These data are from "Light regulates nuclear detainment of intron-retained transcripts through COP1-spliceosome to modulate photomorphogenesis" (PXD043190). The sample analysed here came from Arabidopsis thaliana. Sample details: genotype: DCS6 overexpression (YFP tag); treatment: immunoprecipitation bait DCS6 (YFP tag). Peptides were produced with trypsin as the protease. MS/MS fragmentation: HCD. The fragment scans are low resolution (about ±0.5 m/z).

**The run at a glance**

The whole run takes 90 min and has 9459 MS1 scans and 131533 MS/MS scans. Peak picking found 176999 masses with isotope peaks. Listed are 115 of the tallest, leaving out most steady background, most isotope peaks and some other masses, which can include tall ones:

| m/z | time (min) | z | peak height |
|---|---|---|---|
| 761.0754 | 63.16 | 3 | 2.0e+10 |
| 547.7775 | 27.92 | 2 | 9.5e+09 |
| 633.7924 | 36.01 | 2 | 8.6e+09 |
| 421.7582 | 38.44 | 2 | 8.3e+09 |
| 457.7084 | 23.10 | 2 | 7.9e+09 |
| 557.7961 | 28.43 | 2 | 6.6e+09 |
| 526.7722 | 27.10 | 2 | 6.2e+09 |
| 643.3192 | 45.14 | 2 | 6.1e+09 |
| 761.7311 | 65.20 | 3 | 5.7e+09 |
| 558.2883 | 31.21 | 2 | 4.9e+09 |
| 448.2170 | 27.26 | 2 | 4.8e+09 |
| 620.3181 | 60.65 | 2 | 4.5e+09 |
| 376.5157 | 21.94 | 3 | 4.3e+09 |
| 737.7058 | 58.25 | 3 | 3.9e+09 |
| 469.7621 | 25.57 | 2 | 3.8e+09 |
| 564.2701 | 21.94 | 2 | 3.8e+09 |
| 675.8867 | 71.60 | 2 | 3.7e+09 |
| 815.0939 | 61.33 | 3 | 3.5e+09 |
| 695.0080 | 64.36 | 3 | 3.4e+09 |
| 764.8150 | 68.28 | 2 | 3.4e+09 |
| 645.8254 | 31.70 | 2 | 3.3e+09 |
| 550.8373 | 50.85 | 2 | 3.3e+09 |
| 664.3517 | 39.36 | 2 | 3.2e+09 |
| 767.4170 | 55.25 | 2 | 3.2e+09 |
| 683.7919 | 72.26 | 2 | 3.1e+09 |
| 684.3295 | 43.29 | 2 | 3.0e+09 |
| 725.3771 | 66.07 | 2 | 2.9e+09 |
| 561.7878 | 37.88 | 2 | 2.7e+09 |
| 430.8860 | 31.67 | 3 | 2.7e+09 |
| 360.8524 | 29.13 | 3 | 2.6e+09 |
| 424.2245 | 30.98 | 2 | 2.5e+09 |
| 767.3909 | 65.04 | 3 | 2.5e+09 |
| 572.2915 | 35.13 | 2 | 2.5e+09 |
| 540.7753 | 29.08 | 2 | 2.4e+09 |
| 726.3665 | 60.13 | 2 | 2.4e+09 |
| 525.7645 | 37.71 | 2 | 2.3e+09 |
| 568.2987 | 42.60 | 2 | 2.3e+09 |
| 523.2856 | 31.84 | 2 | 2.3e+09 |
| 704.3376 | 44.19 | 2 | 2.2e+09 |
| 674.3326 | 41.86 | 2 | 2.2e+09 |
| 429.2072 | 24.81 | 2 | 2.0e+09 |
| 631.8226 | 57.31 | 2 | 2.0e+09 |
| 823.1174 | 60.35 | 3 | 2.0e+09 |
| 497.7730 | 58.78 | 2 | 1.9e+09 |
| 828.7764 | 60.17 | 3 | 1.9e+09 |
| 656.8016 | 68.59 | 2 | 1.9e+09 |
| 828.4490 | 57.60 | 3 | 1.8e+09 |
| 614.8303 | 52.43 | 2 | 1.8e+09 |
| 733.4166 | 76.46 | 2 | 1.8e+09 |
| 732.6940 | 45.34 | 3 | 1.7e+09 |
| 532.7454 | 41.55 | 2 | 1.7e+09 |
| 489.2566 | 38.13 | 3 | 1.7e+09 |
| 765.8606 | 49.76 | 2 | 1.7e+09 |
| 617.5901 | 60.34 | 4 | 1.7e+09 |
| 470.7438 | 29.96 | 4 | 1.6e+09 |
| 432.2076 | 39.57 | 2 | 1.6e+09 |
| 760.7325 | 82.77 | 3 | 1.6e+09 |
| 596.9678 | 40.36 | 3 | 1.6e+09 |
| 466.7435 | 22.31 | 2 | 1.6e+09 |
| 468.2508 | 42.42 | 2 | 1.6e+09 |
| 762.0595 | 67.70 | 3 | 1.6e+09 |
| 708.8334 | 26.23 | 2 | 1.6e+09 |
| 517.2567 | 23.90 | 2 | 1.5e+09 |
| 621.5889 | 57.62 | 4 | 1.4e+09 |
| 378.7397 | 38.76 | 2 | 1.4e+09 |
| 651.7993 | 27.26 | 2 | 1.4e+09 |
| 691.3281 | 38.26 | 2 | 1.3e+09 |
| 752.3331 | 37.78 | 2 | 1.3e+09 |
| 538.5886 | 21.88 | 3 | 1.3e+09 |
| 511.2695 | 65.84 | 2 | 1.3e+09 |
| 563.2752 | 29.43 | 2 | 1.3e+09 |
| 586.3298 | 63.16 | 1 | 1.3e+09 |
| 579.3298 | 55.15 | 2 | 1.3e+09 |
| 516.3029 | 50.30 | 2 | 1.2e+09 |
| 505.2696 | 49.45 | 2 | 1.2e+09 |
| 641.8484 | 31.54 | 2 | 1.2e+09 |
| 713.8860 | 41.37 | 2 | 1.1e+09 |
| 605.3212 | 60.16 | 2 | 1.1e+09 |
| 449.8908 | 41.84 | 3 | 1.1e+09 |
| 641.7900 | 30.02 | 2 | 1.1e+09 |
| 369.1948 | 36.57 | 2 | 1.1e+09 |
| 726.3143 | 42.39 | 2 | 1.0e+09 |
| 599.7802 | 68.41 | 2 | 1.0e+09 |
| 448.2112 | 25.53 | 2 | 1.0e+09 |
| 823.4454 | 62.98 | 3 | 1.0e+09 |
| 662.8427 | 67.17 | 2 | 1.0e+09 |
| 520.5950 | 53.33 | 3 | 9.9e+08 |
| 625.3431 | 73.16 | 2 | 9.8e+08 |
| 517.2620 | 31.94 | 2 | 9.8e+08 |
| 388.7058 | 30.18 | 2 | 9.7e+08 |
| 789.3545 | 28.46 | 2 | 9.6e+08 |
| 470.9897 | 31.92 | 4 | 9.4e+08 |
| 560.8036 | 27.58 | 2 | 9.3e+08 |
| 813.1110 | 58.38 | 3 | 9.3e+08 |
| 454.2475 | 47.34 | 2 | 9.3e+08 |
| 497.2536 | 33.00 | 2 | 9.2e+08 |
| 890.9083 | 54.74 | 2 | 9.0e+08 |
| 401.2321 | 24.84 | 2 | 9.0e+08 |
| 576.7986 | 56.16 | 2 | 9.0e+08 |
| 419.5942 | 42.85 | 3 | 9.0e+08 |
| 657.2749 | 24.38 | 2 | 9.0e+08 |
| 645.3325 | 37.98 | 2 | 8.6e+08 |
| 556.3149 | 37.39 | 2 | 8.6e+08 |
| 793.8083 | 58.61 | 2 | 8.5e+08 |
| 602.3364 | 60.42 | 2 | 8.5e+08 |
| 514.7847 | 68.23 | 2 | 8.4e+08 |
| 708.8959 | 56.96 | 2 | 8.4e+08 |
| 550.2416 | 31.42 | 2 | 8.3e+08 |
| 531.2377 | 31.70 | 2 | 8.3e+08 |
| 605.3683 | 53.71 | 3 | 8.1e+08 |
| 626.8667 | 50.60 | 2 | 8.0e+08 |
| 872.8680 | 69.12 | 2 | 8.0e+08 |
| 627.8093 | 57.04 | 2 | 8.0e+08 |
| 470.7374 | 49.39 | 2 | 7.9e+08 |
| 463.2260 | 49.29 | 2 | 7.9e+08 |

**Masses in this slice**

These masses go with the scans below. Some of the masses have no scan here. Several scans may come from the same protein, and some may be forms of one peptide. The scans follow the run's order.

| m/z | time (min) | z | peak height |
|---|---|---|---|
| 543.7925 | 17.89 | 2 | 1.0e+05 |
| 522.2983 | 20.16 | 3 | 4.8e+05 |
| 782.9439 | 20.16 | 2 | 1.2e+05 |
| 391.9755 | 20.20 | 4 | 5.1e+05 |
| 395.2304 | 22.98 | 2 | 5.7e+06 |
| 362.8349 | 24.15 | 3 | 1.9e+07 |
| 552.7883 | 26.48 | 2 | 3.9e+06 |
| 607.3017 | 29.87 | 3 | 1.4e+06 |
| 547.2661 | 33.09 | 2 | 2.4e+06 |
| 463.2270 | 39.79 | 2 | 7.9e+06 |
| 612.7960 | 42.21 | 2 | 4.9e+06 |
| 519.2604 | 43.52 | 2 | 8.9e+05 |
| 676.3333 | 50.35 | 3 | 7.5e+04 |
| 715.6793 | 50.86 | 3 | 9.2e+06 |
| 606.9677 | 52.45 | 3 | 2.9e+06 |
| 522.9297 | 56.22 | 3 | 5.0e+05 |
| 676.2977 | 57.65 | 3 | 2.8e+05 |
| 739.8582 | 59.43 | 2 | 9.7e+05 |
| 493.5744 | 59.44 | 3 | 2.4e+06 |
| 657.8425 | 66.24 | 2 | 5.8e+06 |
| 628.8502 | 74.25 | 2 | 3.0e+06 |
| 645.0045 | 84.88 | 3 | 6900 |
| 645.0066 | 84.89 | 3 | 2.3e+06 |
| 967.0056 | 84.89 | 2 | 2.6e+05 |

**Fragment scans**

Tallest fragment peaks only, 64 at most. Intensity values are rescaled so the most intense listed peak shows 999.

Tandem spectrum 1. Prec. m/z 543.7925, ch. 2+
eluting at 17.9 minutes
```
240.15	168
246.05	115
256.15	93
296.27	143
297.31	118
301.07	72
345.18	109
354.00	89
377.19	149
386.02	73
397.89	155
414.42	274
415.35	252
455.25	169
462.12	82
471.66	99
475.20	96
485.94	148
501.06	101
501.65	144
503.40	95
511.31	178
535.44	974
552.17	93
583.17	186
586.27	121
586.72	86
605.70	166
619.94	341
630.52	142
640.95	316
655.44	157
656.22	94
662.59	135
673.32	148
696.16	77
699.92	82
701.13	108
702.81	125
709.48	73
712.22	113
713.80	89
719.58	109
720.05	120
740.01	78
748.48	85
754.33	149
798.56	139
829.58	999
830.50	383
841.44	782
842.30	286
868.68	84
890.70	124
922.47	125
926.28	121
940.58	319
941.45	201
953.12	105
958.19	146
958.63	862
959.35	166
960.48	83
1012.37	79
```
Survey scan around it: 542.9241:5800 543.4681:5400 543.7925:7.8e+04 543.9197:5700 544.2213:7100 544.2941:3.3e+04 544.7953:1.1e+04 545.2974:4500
Sequence: KEGAAESPAVK
ID confidence: very high
Source protein: Transcription factor STKL1 (STKL1, Q8LG05) (or a close relative)
Peak annotations: 240.15 is b2-18 | 414.42 is y4 | 586.27 is b6 | 630.52 is y6 | 655.44 is b7-18 | 673.32 is b7 | 829.58 is y9 | 830.50 is y9 M+1 | 841.44 is b9 | 842.30 is b9 M+1 | 922.47 is b10-18 | 940.58 is b10 | 941.45 is b10 M+1 | 958.63 is y10

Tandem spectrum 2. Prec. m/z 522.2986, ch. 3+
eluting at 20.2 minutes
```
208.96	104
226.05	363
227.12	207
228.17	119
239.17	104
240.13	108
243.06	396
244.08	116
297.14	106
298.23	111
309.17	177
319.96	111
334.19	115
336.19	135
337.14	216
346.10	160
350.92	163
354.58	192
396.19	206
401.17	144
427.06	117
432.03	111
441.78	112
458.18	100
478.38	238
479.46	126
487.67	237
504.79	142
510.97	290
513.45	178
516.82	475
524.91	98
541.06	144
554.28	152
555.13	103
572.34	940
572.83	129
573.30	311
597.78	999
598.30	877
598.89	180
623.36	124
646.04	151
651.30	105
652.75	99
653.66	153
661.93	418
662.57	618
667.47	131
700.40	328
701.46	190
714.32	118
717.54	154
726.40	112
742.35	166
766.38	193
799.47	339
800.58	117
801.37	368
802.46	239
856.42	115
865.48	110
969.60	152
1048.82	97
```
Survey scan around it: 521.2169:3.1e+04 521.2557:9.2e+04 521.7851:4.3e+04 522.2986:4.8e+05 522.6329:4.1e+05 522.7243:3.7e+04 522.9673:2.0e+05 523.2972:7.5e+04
Sequence: NQKPQAVVKPEAQK
ID confidence: very high
Source protein: PTI1-like tyrosine-protein kinase 2 (PTI12, O49339)
Peak annotations: 226.05 is b2-17 | 243.06 is b2 | 334.19 is b6^2 | 346.10 is y3 | 350.92 is y6^2 | 458.18 is y4-17 | 554.28 is y5-18 | 572.34 is y5 | 597.78 is y11^2 | 646.04 is b12^2 | 661.93 is y12^2 | 667.47 is b6 | 700.40 is y6 | 701.46 is y6 M+1 | 726.40 is y13^2 | 766.38 is b7 | 799.47 is y7 | 800.58 is y7 M+1 | 865.48 is b8 | 969.60 is y9

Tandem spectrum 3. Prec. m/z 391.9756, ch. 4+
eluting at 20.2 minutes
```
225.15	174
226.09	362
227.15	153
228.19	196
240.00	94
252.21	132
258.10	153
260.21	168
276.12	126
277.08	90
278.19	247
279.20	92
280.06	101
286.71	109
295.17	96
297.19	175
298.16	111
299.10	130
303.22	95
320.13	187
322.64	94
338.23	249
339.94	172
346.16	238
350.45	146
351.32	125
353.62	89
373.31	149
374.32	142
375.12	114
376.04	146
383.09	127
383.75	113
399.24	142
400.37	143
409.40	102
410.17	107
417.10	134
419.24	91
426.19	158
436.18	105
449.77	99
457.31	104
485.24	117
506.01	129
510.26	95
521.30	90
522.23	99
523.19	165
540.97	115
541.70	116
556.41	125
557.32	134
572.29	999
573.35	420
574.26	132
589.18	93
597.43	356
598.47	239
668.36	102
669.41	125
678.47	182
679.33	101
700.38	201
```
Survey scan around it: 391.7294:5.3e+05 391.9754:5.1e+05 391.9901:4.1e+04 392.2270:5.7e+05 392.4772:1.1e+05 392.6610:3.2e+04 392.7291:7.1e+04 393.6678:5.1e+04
Same neutral mass as scan 2, in a different charge state and at about the same time. Recurring here: scan 2's y3, y5 and y6.
Sequence: NQKPQAVVKPEAQK
ID confidence: very high
Source protein: PTI1-like tyrosine-protein kinase 2 (PTI12, O49339)
Peak annotations: 226.09 is b2-17 | 346.16 is y3 | 383.75 is b7^2 | 400.37 is y7^2 | 449.77 is y8^2 | 485.24 is y9^2 | 572.29 is y5 | 573.35 is y5 M+1 | 700.38 is y6

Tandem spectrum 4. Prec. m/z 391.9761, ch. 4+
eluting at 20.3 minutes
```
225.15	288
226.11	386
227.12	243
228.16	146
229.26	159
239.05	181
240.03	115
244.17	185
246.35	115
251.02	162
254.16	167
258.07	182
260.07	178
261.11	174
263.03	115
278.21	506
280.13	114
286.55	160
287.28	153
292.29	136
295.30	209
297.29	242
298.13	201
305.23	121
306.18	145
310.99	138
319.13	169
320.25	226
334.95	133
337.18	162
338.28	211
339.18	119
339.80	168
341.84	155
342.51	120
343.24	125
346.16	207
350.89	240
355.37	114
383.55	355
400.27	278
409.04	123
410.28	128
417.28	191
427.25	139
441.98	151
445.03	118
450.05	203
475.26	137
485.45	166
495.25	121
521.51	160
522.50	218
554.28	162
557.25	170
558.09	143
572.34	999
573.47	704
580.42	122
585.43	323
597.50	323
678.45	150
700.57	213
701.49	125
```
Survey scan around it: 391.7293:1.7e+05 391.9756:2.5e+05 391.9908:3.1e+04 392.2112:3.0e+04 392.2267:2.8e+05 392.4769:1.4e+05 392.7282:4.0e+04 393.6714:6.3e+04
Same neutral mass as scan 2, at another charge and at about the same time. Shared peaks include scan 2's y3, y5 and y6.
Sequence: NQKPQAVVKPEAQK
ID confidence: very high
Source protein: PTI1-like tyrosine-protein kinase 2 (PTI12, O49339)
Peak annotations: 226.11 is b2-17 | 343.24 is a3 | 346.16 is y3 | 383.55 is b7^2 | 400.27 is y7^2 | 450.05 is y8^2 | 475.26 is y4 | 485.45 is y9^2 | 572.34 is y5 | 700.57 is y6 | 701.49 is y6 M+1

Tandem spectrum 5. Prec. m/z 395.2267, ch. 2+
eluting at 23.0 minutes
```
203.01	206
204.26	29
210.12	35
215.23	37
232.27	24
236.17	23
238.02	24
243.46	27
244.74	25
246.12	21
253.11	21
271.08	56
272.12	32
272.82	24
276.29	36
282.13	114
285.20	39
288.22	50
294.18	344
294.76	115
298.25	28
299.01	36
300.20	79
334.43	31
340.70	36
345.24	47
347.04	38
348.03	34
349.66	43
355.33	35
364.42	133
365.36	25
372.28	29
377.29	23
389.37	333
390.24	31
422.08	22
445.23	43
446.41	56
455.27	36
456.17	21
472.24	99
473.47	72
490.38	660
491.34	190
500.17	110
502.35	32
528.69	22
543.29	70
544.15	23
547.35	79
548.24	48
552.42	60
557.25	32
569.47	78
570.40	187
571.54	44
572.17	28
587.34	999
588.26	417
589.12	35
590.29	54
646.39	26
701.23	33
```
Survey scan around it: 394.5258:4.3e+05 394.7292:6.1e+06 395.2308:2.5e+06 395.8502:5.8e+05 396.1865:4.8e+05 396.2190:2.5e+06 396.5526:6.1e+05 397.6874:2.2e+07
Sequence: TTPTTIR
ID confidence: high
Source protein: hypothetical protein (AT9943_LOCUS14375, A0A7G2EX61)
Peak annotations: 203.01 is b2 | 282.13 is b3-18 | 288.22 is y2 | 294.18 is y5^2 | 300.20 is b3 | 372.28 is y3-17 | 389.37 is y3 | 390.24 is y3 M+1 | 472.24 is y4-18 | 490.38 is y4 | 491.34 is y4 M+1 | 502.35 is b5 | 570.40 is y5-17 | 571.54 is y5-17 M+1 | 587.34 is y5 | 588.26 is y5 M+1

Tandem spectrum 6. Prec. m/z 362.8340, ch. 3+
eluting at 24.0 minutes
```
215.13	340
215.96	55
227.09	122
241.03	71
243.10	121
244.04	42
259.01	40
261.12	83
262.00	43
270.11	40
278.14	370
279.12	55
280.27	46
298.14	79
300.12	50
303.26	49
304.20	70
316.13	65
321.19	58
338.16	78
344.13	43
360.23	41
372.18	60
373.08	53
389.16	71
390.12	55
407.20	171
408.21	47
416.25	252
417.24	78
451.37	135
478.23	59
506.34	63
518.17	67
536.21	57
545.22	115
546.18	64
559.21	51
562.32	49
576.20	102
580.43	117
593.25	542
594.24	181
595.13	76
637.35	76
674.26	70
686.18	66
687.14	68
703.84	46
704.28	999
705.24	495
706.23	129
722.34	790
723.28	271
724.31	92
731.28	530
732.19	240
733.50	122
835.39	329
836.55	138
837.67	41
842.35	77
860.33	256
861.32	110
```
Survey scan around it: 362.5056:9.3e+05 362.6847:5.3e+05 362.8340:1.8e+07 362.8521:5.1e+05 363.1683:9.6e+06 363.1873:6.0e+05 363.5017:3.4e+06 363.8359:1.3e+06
Sequence: no peptide assigned

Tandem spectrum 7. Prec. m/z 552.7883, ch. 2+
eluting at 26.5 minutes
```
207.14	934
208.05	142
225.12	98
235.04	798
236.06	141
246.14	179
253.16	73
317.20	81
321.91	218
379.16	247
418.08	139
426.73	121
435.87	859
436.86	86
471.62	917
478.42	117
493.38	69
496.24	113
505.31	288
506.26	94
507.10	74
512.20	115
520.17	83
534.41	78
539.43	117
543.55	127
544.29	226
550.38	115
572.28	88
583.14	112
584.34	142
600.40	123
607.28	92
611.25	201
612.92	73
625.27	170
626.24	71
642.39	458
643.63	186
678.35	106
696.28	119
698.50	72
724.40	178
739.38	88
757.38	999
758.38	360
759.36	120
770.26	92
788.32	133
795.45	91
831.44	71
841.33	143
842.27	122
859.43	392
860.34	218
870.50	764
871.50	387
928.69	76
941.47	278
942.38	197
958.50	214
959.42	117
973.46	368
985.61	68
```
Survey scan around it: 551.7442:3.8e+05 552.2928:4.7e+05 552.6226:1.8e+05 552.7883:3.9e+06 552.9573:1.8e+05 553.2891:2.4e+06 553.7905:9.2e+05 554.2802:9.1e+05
Sequence: YAIDHSTAVK
ID confidence: very high
Source protein: Mitochondrial outer membrane protein porin 2 (VDAC2, Q9FJX3)
Peak annotations: 207.14 is a2 | 235.04 is b2 | 246.14 is y2 | 253.16 is y5^2 | 317.20 is y3 | 321.91 is y6^2 | 379.16 is y7^2 | 435.87 is y8^2 | 471.62 is y9^2 | 505.31 is y5 | 506.26 is y5 M+1 | 572.28 is a5 | 600.40 is b5 | 642.39 is y6 | 739.38 is y7-18 | 757.38 is y7 | 758.38 is y7 M+1 | 770.26 is b7-18 | 788.32 is b7 | 831.44 is a8 | 841.33 is b8-18 | 859.43 is b8 | 860.34 is b8 M+1 | 870.50 is y8 | 871.50 is y8 M+1 | 941.47 is y9 | 942.38 is y9 M+1 | 958.50 is b9 | 959.42 is b9 M+1

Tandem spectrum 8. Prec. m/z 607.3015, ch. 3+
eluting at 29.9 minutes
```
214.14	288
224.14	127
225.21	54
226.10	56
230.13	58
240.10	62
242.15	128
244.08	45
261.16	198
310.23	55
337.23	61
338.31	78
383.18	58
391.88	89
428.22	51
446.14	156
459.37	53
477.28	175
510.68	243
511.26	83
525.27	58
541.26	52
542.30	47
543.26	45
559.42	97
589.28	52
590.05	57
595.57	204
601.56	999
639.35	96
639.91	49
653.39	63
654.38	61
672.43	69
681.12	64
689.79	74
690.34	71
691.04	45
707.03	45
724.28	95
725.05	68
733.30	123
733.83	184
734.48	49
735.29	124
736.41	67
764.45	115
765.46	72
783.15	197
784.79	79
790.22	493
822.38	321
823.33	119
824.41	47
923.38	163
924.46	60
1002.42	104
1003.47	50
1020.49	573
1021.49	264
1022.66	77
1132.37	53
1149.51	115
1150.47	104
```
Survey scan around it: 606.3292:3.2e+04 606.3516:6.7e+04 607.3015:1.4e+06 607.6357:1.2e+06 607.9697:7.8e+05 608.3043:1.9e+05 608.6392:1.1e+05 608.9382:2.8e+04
Sequence: QLLSTKEPTSEESENK
ID confidence: very high
Source protein: Pentatricopeptide repeat-containing protein At1g74850, chloroplastic (PTAC2, Q9S7Q2)
Peak annotations: 214.14 is a2 | 224.14 is b2-18 | 242.15 is b2 | 261.16 is y2 | 337.23 is b3-18 | 338.31 is b3-17 | 477.28 is y4 | 510.68 is y9^2 | 525.27 is b5-18 | 589.28 is y5-17 | 601.56 is precursor-18^3 | 639.35 is y11^2 | 653.39 is b6-18 | 672.43 is b12^2 | 689.79 is y12^2 | 733.83 is y13^2 | 735.29 is y6 | 736.41 is y6 M+1 | 790.22 is y14^2 | 822.38 is y7 | 823.33 is y7 M+1 | 923.38 is y8 | 924.46 is y8 M+1 | 1002.42 is y9-18 | 1020.49 is y9 | 1021.49 is y9 M+1 | 1149.51 is y10 | 1150.47 is y10 M+1

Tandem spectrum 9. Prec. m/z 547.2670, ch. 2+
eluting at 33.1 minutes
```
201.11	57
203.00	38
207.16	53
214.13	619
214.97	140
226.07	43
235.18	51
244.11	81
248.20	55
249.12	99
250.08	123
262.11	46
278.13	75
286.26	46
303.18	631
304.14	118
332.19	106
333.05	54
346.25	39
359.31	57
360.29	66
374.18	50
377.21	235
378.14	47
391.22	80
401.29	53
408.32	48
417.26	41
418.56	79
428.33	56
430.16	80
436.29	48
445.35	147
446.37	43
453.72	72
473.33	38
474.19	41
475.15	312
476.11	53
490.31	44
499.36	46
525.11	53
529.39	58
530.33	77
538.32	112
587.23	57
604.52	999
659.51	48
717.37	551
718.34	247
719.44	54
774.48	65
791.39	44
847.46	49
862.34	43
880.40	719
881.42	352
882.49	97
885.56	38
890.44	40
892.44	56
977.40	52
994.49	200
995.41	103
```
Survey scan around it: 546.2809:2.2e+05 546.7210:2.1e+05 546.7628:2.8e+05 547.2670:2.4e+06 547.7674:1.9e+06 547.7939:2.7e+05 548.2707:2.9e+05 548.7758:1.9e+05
Sequence: VNYLEGDQR
ID confidence: very high
Source protein: AT3G11560 protein (At3g11560, Q8H0W4)
Peak annotations: 214.13 is b2 | 286.26 is y2-17 | 303.18 is y2 | 360.29 is b3-17 | 377.21 is b3 | 378.14 is b3 M+1 | 473.33 is b4-17 | 475.15 is y4 | 476.11 is y4 M+1 | 490.31 is b4 | 538.32 is precursor-18^2 | 587.23 is y5-17 | 604.52 is y5 | 717.37 is y6 | 718.34 is y6 M+1 | 791.39 is b7 | 862.34 is y7-18 | 880.40 is y7 | 881.42 is y7 M+1 | 977.40 is y8-17 | 994.49 is y8 | 995.41 is y8 M+1

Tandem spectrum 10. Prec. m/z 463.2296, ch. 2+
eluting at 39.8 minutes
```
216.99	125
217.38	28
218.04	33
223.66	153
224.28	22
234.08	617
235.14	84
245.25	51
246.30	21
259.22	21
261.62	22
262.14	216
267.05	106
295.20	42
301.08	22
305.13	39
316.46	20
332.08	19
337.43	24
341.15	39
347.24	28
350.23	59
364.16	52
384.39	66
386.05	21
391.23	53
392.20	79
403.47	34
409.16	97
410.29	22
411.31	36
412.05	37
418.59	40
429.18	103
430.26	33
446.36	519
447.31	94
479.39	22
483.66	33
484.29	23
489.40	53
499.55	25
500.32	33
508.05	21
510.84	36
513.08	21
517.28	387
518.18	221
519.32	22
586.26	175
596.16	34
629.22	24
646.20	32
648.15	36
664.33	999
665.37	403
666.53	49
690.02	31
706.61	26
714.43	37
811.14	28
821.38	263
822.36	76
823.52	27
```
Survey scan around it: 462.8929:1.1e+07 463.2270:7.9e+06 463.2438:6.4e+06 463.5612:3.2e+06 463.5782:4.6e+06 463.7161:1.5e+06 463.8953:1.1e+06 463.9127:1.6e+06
Sequence: NFFAPSSR
ID confidence: very high
Source protein: 1,4-alpha-glucan-branching enzyme 2-2, chloroplastic/amyloplastic (SBE2.2, Q9LZS3) (or a close relative)
Peak annotations: 223.66 is y4^2 | 234.08 is a2 | 262.14 is b2 or y2 | 332.08 is y3-17 | 391.23 is b3-18 | 392.20 is b3-17 | 409.16 is b3 | 410.29 is b3 M+1 | 429.18 is y4-17 | 430.26 is y4-17 M+1 | 446.36 is y4 | 447.31 is y4 M+1 | 517.28 is y5 | 664.33 is y6 | 665.37 is y6 M+1

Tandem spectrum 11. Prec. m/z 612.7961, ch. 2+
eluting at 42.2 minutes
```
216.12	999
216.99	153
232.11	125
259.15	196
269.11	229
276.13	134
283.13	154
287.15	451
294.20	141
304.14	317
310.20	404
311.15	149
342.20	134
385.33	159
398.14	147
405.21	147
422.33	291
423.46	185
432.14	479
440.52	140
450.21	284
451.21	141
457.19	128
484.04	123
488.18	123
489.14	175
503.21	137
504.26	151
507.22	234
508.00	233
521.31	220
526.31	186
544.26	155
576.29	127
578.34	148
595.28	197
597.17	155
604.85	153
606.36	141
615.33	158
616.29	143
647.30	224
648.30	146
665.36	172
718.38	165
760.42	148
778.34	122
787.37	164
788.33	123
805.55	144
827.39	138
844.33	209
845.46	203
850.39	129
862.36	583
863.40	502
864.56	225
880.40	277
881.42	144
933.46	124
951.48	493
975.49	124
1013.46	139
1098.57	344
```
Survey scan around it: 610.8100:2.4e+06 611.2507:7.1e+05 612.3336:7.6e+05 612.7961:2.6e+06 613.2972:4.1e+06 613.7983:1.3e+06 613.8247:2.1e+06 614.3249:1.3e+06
Sequence: NTAYAGSAGSLAAA
ID confidence: very high
Source protein: Photosystem I reaction center subunit XI, chloroplastic (PSAL, Q9SUI4)
Peak annotations: 216.12 is b2 | 232.11 is y3 | 259.15 is a3 | 269.11 is b3-18 | 287.15 is b3 | 432.14 is y5 or b4-18 | 450.21 is b4 | 489.14 is y6 | 503.21 is b5-18 | 504.26 is b5-17 | 521.31 is b5 | 578.34 is b6 | 647.30 is y8 or b7-18 | 665.36 is b7 | 718.38 is b8-18 | 862.36 is b10-18 | 880.40 is b10 | 881.42 is b10 M+1 | 975.49 is b11-18

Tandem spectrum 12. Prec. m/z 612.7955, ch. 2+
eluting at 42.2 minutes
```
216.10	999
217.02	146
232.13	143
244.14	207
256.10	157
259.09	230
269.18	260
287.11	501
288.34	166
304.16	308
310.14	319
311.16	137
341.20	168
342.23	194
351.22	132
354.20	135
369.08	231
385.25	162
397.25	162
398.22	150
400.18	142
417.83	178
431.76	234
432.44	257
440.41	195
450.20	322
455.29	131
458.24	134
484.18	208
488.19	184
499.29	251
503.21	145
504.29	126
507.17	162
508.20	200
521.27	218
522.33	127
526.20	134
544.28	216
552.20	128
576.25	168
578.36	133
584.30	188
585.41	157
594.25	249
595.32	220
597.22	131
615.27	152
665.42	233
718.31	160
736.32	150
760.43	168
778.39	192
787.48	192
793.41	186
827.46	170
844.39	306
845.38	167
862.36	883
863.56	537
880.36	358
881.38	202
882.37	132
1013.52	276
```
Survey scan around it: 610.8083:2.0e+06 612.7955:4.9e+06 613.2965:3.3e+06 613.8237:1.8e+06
The same precursor as scan 11 and at about the same time. The peaks in common include scan 11's b2, b3, b4, b5, b6, b7, b10 and y3.
Sequence: NTAYAGSAGSLAAA
ID confidence: very high
Source protein: Photosystem I reaction center subunit XI, chloroplastic (PSAL, Q9SUI4)
Peak annotations: 216.10 is b2 | 232.13 is y3 | 259.09 is a3 | 269.18 is b3-18 | 287.11 is b3 | 450.20 is b4 | 503.21 is b5-18 | 521.27 is b5 | 578.36 is b6 | 665.42 is b7 | 718.31 is b8-18 | 736.32 is b8 | 793.41 is b9 | 862.36 is b10-18 | 880.36 is b10 | 881.38 is b10 M+1

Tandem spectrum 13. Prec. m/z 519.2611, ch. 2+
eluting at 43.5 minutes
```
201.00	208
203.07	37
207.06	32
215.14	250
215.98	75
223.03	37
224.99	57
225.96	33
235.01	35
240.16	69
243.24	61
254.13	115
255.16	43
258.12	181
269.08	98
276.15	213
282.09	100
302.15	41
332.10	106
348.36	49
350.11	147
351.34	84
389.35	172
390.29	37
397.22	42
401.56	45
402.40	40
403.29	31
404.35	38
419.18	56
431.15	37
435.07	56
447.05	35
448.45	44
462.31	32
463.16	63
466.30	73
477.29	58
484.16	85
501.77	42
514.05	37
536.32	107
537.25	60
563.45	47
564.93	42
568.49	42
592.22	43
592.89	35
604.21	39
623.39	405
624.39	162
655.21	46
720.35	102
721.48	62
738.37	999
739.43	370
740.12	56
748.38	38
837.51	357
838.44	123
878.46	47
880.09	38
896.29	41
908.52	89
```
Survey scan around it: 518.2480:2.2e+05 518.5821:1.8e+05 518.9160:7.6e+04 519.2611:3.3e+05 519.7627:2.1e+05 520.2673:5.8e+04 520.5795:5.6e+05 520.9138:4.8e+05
Sequence: EAVDSFIEK
ID confidence: very high
Source protein: DEK-C domain-containing protein (AXX17_At1g57990, A0A178WIK2)
Peak annotations: 201.00 is b2 | 258.12 is y2-18 | 276.15 is y2 | 282.09 is b3-18 | 389.35 is y3 | 390.29 is y3 M+1 | 397.22 is b4-18 | 484.16 is b5-18 | 536.32 is y4 | 623.39 is y5 | 624.39 is y5 M+1 | 720.35 is y6-18 | 721.48 is y6-18 M+1 | 738.37 is y6 | 739.43 is y6 M+1 | 837.51 is y7 | 838.44 is y7 M+1 | 908.52 is y8

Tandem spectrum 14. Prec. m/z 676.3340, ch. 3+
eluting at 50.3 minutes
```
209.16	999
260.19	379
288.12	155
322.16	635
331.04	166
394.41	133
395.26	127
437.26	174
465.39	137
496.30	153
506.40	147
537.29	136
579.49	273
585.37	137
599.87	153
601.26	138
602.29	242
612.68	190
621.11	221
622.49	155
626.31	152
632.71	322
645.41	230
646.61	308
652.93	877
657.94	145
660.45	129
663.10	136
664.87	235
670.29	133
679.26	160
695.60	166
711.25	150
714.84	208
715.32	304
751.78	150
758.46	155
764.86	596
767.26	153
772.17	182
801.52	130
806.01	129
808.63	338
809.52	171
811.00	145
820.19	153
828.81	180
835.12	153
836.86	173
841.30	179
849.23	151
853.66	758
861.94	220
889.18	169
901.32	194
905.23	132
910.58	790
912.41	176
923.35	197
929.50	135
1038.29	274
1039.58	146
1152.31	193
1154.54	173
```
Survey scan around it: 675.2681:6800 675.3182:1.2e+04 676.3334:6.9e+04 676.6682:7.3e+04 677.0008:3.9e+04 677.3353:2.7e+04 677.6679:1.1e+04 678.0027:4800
Sequence: AHLYDKFNDDYGSQILK
ID confidence: very high
Source protein: AT2G34560 protein (CCP1, B9DGC0)
Peak annotations: 209.16 is b2 | 260.19 is y2 | 322.16 is b3 | 645.41 is y6 | 652.93 is y16^3 | 711.25 is b6-17 or b12-18^2 | 714.84 is y12^2 | 772.17 is y13^2 | 808.63 is y7 | 809.52 is y7 M+1 | 853.66 is y14^2 | 923.35 is y8

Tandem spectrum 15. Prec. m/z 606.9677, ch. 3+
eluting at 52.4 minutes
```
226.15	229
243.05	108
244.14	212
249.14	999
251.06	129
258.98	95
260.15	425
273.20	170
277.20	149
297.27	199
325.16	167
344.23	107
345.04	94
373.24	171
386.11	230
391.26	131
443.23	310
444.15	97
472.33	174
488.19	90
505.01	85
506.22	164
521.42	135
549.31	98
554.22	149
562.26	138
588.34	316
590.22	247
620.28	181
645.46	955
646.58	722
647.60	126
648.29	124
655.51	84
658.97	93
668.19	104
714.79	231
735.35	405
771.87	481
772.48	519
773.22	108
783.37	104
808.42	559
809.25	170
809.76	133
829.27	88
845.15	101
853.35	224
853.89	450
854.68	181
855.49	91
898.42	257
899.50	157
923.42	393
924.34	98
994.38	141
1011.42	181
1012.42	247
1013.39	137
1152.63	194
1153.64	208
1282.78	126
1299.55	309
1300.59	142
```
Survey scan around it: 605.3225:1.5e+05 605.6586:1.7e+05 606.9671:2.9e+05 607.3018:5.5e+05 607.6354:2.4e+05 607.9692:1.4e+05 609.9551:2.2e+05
Against scan 14, this peptide measures about 208.10 Da lighter. The peaks in common include that scan's y2, y6, y7, y8, y13^2 and y14^2.
Sequence: LYDKFNDDYGSQILK
ID confidence: very high
Source protein: AT2G34560 protein (CCP1, B9DGC0)
Peak annotations: 249.14 is a2 | 260.15 is y2 | 277.20 is b2 | 373.24 is y3 | 391.26 is b6^2 | 506.22 is b8^2 | 588.34 is y5 | 645.46 is y6 | 714.79 is y12^2 or b12-18^2 | 771.87 is y13^2 | 808.42 is y7 | 809.25 is y7 M+1 | 853.89 is y14^2 | 923.42 is y8 | 924.34 is y8 M+1 | 1011.42 is b8 | 1152.63 is y10 | 1299.55 is y11 | 1300.59 is y11 M+1

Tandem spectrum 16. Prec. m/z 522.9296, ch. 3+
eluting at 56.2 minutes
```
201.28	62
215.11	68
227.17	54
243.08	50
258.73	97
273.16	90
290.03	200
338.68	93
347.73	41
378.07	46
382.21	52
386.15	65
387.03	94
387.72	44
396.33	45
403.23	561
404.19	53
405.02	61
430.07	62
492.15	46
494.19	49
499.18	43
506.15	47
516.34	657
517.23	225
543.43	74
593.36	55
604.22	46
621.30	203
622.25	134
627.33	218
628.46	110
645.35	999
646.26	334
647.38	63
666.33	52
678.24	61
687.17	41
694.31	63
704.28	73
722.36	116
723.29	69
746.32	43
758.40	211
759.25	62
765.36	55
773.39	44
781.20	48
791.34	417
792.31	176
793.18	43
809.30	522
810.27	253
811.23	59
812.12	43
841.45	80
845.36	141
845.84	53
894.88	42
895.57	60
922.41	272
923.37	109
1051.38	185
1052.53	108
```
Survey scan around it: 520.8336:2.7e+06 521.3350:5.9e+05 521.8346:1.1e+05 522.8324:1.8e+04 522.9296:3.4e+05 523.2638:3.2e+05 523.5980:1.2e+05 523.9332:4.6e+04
Sequence: N[+0.9840]GRYETSLELLDR
ID confidence: high
Source protein: Pentatricopeptide repeat-containing protein At1g74850, chloroplastic (PTAC2, Q9S7Q2)
Peak annotations: 258.73 is y4^2 | 273.16 is y2-17 | 290.03 is y2 | 386.15 is y3-17 | 403.23 is y3 | 404.19 is y3 M+1 | 492.15 is b4 | 516.34 is y4 | 517.23 is y4 M+1 | 604.22 is b5-17 | 621.30 is b5 | 627.33 is y5-18 | 628.46 is y5-18 M+1 | 645.35 is y5 | 646.26 is y5 M+1 | 704.28 is b6-18 | 722.36 is b6 | 723.29 is b6 M+1 | 758.40 is y6 | 759.25 is y6 M+1 | 791.34 is b7-18 | 792.31 is b7-18 M+1 | 809.30 is b7 | 810.27 is b7 M+1 | 845.36 is y7 | 922.41 is b8 | 923.37 is b8 M+1 | 1051.38 is b9 | 1052.53 is b9 M+1

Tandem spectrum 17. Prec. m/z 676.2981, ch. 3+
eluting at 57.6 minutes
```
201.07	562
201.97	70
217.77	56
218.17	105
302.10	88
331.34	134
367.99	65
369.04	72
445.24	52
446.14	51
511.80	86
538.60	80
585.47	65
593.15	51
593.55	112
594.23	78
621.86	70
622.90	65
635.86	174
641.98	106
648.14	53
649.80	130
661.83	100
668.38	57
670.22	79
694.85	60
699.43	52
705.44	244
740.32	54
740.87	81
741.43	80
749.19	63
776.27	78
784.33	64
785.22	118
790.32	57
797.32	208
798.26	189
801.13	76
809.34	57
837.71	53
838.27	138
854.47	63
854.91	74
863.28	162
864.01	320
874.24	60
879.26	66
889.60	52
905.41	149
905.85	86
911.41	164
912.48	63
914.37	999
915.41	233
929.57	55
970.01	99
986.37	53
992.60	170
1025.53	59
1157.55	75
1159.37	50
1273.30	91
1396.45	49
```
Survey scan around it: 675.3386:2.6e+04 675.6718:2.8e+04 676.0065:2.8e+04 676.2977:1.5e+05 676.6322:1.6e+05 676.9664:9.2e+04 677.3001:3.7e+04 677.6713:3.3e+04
Sequence: AETGTSAHDDMNGFFDIAK
ID confidence: very high
Source protein: Probable transcription factor At1g44810 (At1g44810, Q9LPF0)
Peak annotations: 201.07 is b2 | 218.17 is y2 | 302.10 is b3 | 331.34 is y3 | 705.44 is y12^2 | 740.32 is y6 | 740.87 is y13^2 | 784.33 is y14^2 | 797.32 is y7 | 854.47 is y16-18^2 | 863.28 is y16^2 | 905.85 is b17^2 | 911.41 is y8 | 912.48 is y8 M+1 | 914.37 is y17^2 | 1157.55 is y10

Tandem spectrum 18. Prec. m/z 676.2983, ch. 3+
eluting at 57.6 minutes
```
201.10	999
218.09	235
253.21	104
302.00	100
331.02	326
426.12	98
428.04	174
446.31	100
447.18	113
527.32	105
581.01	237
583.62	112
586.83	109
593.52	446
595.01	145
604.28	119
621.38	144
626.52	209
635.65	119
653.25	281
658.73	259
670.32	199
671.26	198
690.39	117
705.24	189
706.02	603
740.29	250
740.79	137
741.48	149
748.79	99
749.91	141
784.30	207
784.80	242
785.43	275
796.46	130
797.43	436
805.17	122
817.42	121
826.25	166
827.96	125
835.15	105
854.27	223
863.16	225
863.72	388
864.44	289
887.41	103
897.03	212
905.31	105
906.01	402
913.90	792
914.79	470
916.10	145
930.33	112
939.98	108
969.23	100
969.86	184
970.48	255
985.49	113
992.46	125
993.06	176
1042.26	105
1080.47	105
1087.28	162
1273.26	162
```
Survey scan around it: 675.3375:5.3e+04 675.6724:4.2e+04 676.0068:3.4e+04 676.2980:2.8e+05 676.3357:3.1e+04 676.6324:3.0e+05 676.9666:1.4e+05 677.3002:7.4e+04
The same precursor as scan 17 and at about the same time. Shared peaks include that scan's y3, y6, y7, y12^2, y13^2, y14^2, y16^2 and y17^2.
Sequence: AETGTSAHDDMNGFFDIAK
ID confidence: very high
Source protein: Probable transcription factor At1g44810 (At1g44810, Q9LPF0)
Peak annotations: 201.10 is b2 | 218.09 is y2 | 302.00 is b3 | 331.02 is y3 | 446.31 is y4 | 593.52 is y5 | 670.32 is precursor-18^3 | 705.24 is y12^2 | 740.29 is y6 | 740.79 is y13^2 | 784.80 is y14^2 | 797.43 is y7 | 835.15 is y15^2 | 863.72 is y16^2 | 913.90 is y17^2 | 985.49 is b10

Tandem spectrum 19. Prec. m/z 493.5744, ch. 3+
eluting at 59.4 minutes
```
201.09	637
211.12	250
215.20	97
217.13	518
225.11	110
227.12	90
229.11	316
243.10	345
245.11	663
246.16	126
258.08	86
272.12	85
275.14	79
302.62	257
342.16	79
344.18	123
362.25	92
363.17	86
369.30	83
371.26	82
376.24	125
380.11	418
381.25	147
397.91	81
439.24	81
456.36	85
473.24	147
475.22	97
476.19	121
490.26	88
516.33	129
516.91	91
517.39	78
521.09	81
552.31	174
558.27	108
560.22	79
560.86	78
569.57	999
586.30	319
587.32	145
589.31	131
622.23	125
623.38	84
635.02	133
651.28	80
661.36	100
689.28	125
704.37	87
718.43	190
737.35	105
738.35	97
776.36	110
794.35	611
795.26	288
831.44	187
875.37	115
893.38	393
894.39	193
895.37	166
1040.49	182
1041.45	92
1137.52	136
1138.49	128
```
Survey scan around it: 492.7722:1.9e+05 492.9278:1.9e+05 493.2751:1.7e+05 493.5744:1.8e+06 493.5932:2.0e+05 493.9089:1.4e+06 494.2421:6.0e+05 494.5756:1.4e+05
Sequence: LPMPFVGDELHHS
ID confidence: very high
Source protein: Selenium-binding protein 1 (SBP1, O23264)
Peak annotations: 211.12 is b2 | 225.11 is y2-18 | 243.10 is y2 | 342.16 is b3 | 369.30 is y6^2 | 380.11 is y3 | 381.25 is y3 M+1 | 397.91 is y7^2 | 439.24 is b4 | 475.22 is y4-18 | 558.27 is a5 | 560.22 is y10-18^2 | 569.57 is y10^2 | 586.30 is b5 | 587.32 is b5 M+1 | 622.23 is y5 | 635.02 is y11^2 | 737.35 is y6 | 776.36 is y7-18 | 794.35 is y7 | 795.26 is y7 M+1 | 875.37 is y8-18 | 893.38 is y8 | 894.39 is y8 M+1 | 1040.49 is y9 | 1041.45 is y9 M+1 | 1137.52 is y10

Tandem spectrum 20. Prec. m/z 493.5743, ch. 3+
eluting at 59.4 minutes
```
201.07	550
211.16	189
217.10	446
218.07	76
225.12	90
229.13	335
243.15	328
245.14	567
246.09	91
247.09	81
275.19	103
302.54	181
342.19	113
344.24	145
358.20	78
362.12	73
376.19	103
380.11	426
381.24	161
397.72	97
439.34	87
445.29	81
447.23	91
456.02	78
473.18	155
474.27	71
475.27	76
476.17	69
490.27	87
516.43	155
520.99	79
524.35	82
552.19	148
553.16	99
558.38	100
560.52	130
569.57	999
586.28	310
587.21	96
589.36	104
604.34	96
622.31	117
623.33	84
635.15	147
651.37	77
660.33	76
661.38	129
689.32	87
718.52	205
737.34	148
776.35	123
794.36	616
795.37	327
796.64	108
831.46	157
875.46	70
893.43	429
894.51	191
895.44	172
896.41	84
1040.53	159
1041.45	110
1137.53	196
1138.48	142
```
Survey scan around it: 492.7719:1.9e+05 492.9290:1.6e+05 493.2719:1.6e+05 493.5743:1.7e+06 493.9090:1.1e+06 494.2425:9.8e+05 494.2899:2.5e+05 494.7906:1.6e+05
Same precursor as scan 19 and at about the same time. The peaks in common include that scan's y6, y7, y7^2, y8, y9, y10, y10^2 and y11^2.
Sequence: LPMPFVGDELHHS
ID confidence: very high
Source protein: Selenium-binding protein 1 (SBP1, O23264)
Peak annotations: 211.16 is b2 | 225.12 is y2-18 | 243.15 is y2 | 342.19 is b3 | 362.12 is y3-18 | 380.11 is y3 | 397.72 is y7^2 | 439.34 is b4 | 447.23 is y8^2 | 456.02 is y12^3 | 475.27 is y4-18 | 520.99 is y9^2 | 558.38 is a5 | 560.52 is y10-18^2 | 569.57 is y10^2 | 586.28 is b5 | 587.21 is b5 M+1 | 604.34 is y5-18 | 622.31 is y5 | 635.15 is y11^2 | 737.34 is y6 | 776.35 is y7-18 | 794.36 is y7 | 795.37 is y7 M+1 | 875.46 is y8-18 | 893.43 is y8 | 894.51 is y8 M+1 | 1040.53 is y9 | 1041.45 is y9 M+1 | 1137.53 is y10 | 1138.48 is y10 M+1

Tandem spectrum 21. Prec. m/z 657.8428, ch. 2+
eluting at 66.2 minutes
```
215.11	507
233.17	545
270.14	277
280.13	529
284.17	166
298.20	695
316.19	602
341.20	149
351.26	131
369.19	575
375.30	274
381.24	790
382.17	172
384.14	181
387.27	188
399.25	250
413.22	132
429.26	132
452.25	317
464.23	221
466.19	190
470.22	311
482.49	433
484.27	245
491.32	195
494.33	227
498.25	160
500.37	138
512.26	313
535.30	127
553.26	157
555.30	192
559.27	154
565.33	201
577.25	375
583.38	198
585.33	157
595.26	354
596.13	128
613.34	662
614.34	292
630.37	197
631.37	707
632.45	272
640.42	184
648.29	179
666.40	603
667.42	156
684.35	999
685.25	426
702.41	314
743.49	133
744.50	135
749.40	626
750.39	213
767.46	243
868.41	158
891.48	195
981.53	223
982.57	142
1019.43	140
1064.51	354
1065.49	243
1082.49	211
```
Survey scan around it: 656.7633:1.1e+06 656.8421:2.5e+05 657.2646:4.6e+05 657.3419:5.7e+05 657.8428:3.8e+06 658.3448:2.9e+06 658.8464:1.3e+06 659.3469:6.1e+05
Sequence: EGEPSIAPSLTLT
ID confidence: very high
Source protein: Photosystem I reaction center subunit XI, chloroplastic (PSAL, Q9SUI4)
Peak annotations: 233.17 is y2 | 298.20 is b3-18 | 316.19 is b3 | 413.22 is b4 | 429.26 is y4-18 | 500.37 is b5 | 585.33 is a6 | 595.26 is b6-18 | 596.13 is b6-18 M+1 | 613.34 is b6 | 614.34 is b6 M+1 | 631.37 is y6 | 632.45 is y6 M+1 | 684.35 is b7 | 685.25 is b7 M+1 | 702.41 is y7 | 868.41 is b9 | 981.53 is b10 | 982.57 is b10 M+1 | 1064.51 is b11-18 | 1065.49 is b11-18 M+1 | 1082.49 is b11

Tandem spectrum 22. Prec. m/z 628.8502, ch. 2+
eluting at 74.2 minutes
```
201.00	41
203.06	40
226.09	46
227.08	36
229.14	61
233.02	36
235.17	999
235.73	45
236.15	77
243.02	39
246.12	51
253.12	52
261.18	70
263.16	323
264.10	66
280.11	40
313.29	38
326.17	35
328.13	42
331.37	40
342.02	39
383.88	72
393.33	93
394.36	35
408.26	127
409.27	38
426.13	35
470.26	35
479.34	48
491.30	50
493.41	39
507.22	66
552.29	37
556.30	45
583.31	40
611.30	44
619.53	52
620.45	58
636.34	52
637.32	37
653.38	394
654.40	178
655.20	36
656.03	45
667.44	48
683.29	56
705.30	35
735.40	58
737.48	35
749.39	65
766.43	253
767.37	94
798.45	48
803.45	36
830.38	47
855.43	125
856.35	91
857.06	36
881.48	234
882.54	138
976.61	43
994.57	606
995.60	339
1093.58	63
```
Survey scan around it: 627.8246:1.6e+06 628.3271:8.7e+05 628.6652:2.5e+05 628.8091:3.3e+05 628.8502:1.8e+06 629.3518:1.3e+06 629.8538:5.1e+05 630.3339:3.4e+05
Sequence: YVLDLPYFVK
ID confidence: very high
Source protein: Photosystem I reaction center subunit XI, chloroplastic (PSAL, Q9SUI4)
Peak annotations: 229.14 is y2-17 | 235.17 is a2 | 263.16 is b2 | 393.33 is y3 | 394.36 is y3 M+1 | 491.30 is b4 | 556.30 is y4 | 636.34 is y5-17 | 653.38 is y5 | 654.40 is y5 M+1 | 683.29 is b6-18 | 749.39 is y6-17 | 766.43 is y6 | 767.37 is y6 M+1 | 881.48 is y7 | 882.54 is y7 M+1 | 976.61 is y8-18 | 994.57 is y8 | 995.60 is y8 M+1

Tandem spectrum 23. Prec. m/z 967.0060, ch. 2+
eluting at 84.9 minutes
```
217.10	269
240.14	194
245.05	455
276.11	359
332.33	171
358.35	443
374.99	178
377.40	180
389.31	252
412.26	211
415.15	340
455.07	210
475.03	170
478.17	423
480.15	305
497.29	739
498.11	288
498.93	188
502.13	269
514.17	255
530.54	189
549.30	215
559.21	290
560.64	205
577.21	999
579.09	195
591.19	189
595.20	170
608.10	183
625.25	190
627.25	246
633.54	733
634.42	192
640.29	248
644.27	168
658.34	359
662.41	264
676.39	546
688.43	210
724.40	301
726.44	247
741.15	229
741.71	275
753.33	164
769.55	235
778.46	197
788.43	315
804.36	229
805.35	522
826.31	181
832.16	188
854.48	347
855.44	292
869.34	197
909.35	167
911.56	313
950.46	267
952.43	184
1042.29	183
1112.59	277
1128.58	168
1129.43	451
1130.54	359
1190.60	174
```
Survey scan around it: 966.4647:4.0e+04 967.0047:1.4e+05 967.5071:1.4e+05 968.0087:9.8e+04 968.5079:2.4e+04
Sequence: TTFQVVQPINGDPFIGSL
ID confidence: high
Source protein: Photosystem I reaction center subunit XI, chloroplastic (PSAL, Q9SUI4)
Peak annotations: 276.11 is y3 | 389.31 is y4 | 478.17 is b4 | 549.30 is a5 | 559.21 is b5-18 | 577.21 is b5 | 658.34 is b6-18 | 676.39 is b6 | 804.36 is b7 | 805.35 is y8 | 1128.58 is b10 | 1129.43 is y11 | 1130.54 is y11 M+1

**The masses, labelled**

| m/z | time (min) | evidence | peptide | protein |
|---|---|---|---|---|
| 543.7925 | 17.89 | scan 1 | KEGAAESPAVK | STKL1 (or a close relative) |
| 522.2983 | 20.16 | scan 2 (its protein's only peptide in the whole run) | NQKPQAVVKPEAQK | PTI12 (rests on one peptide) |
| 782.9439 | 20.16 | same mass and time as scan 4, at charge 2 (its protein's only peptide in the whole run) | NQKPQAVVKPEAQK | PTI12 (rests on one peptide) |
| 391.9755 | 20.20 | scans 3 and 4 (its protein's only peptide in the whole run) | NQKPQAVVKPEAQK | PTI12 (rests on one peptide) |
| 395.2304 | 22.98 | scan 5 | TTPTTIR | hypothetical protein (A0A7G2EX61) |
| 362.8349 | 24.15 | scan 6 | unknown | - |
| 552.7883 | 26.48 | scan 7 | YAIDHSTAVK | VDAC2 |
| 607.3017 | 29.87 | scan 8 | QLLSTKEPTSEESENK | PTAC2 |
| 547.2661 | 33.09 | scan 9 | VNYLEGDQR | AT3G11560 protein (Q8H0W4) |
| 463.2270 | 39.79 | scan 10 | NFFAPSSR | SBE2.2 (or a close relative) |
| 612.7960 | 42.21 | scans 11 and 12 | NTAYAGSAGSLAAA | PSAL |
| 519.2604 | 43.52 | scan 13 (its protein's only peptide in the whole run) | EAVDSFIEK | DEK-C domain-containing protein (A0A178WIK2) (rests on one peptide) |
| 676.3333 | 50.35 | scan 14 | AHLYDKFNDDYGSQILK | CCP1 |
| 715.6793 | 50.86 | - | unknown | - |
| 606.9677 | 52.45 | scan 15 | LYDKFNDDYGSQILK | CCP1 |
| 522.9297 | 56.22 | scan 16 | N[+0.9840]GRYETSLELLDR | PTAC2 |
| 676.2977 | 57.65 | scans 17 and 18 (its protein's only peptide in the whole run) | AETGTSAHDDMNGFFDIAK | At1g44810 (rests on one peptide) |
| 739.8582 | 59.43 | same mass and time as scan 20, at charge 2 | LPMPFVGDELHHS | SBP1 |
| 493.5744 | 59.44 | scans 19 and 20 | LPMPFVGDELHHS | SBP1 |
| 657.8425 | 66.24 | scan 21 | EGEPSIAPSLTLT | PSAL |
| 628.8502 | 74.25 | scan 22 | YVLDLPYFVK | PSAL |
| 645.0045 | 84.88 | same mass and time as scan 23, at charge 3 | TTFQVVQPINGDPFIGSL | PSAL |
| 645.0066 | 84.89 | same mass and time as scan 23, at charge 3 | TTFQVVQPINGDPFIGSL | PSAL |
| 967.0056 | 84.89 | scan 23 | TTFQVVQPINGDPFIGSL | PSAL |

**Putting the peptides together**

- Scans 8 and 16: 2 peptides of Pentatricopeptide repeat-containing protein At1g74850, chloroplastic (PTAC2, Q9S7Q2). These scans cover residues 189-201 and 802-817 of its 862 residues.
- Scans 11, 12, 21, 22 and 23: 4 peptides of Photosystem I reaction center subunit XI, chloroplastic (PSAL, Q9SUI4). These scans cover residues 57-74, 127-140, 160-172 and 210-219 of its 219 residues.
- Scans 14 and 15: 2 peptides of AT2G34560 protein (CCP1, B9DGC0). These scans cover residues 377-393 of its 393 residues.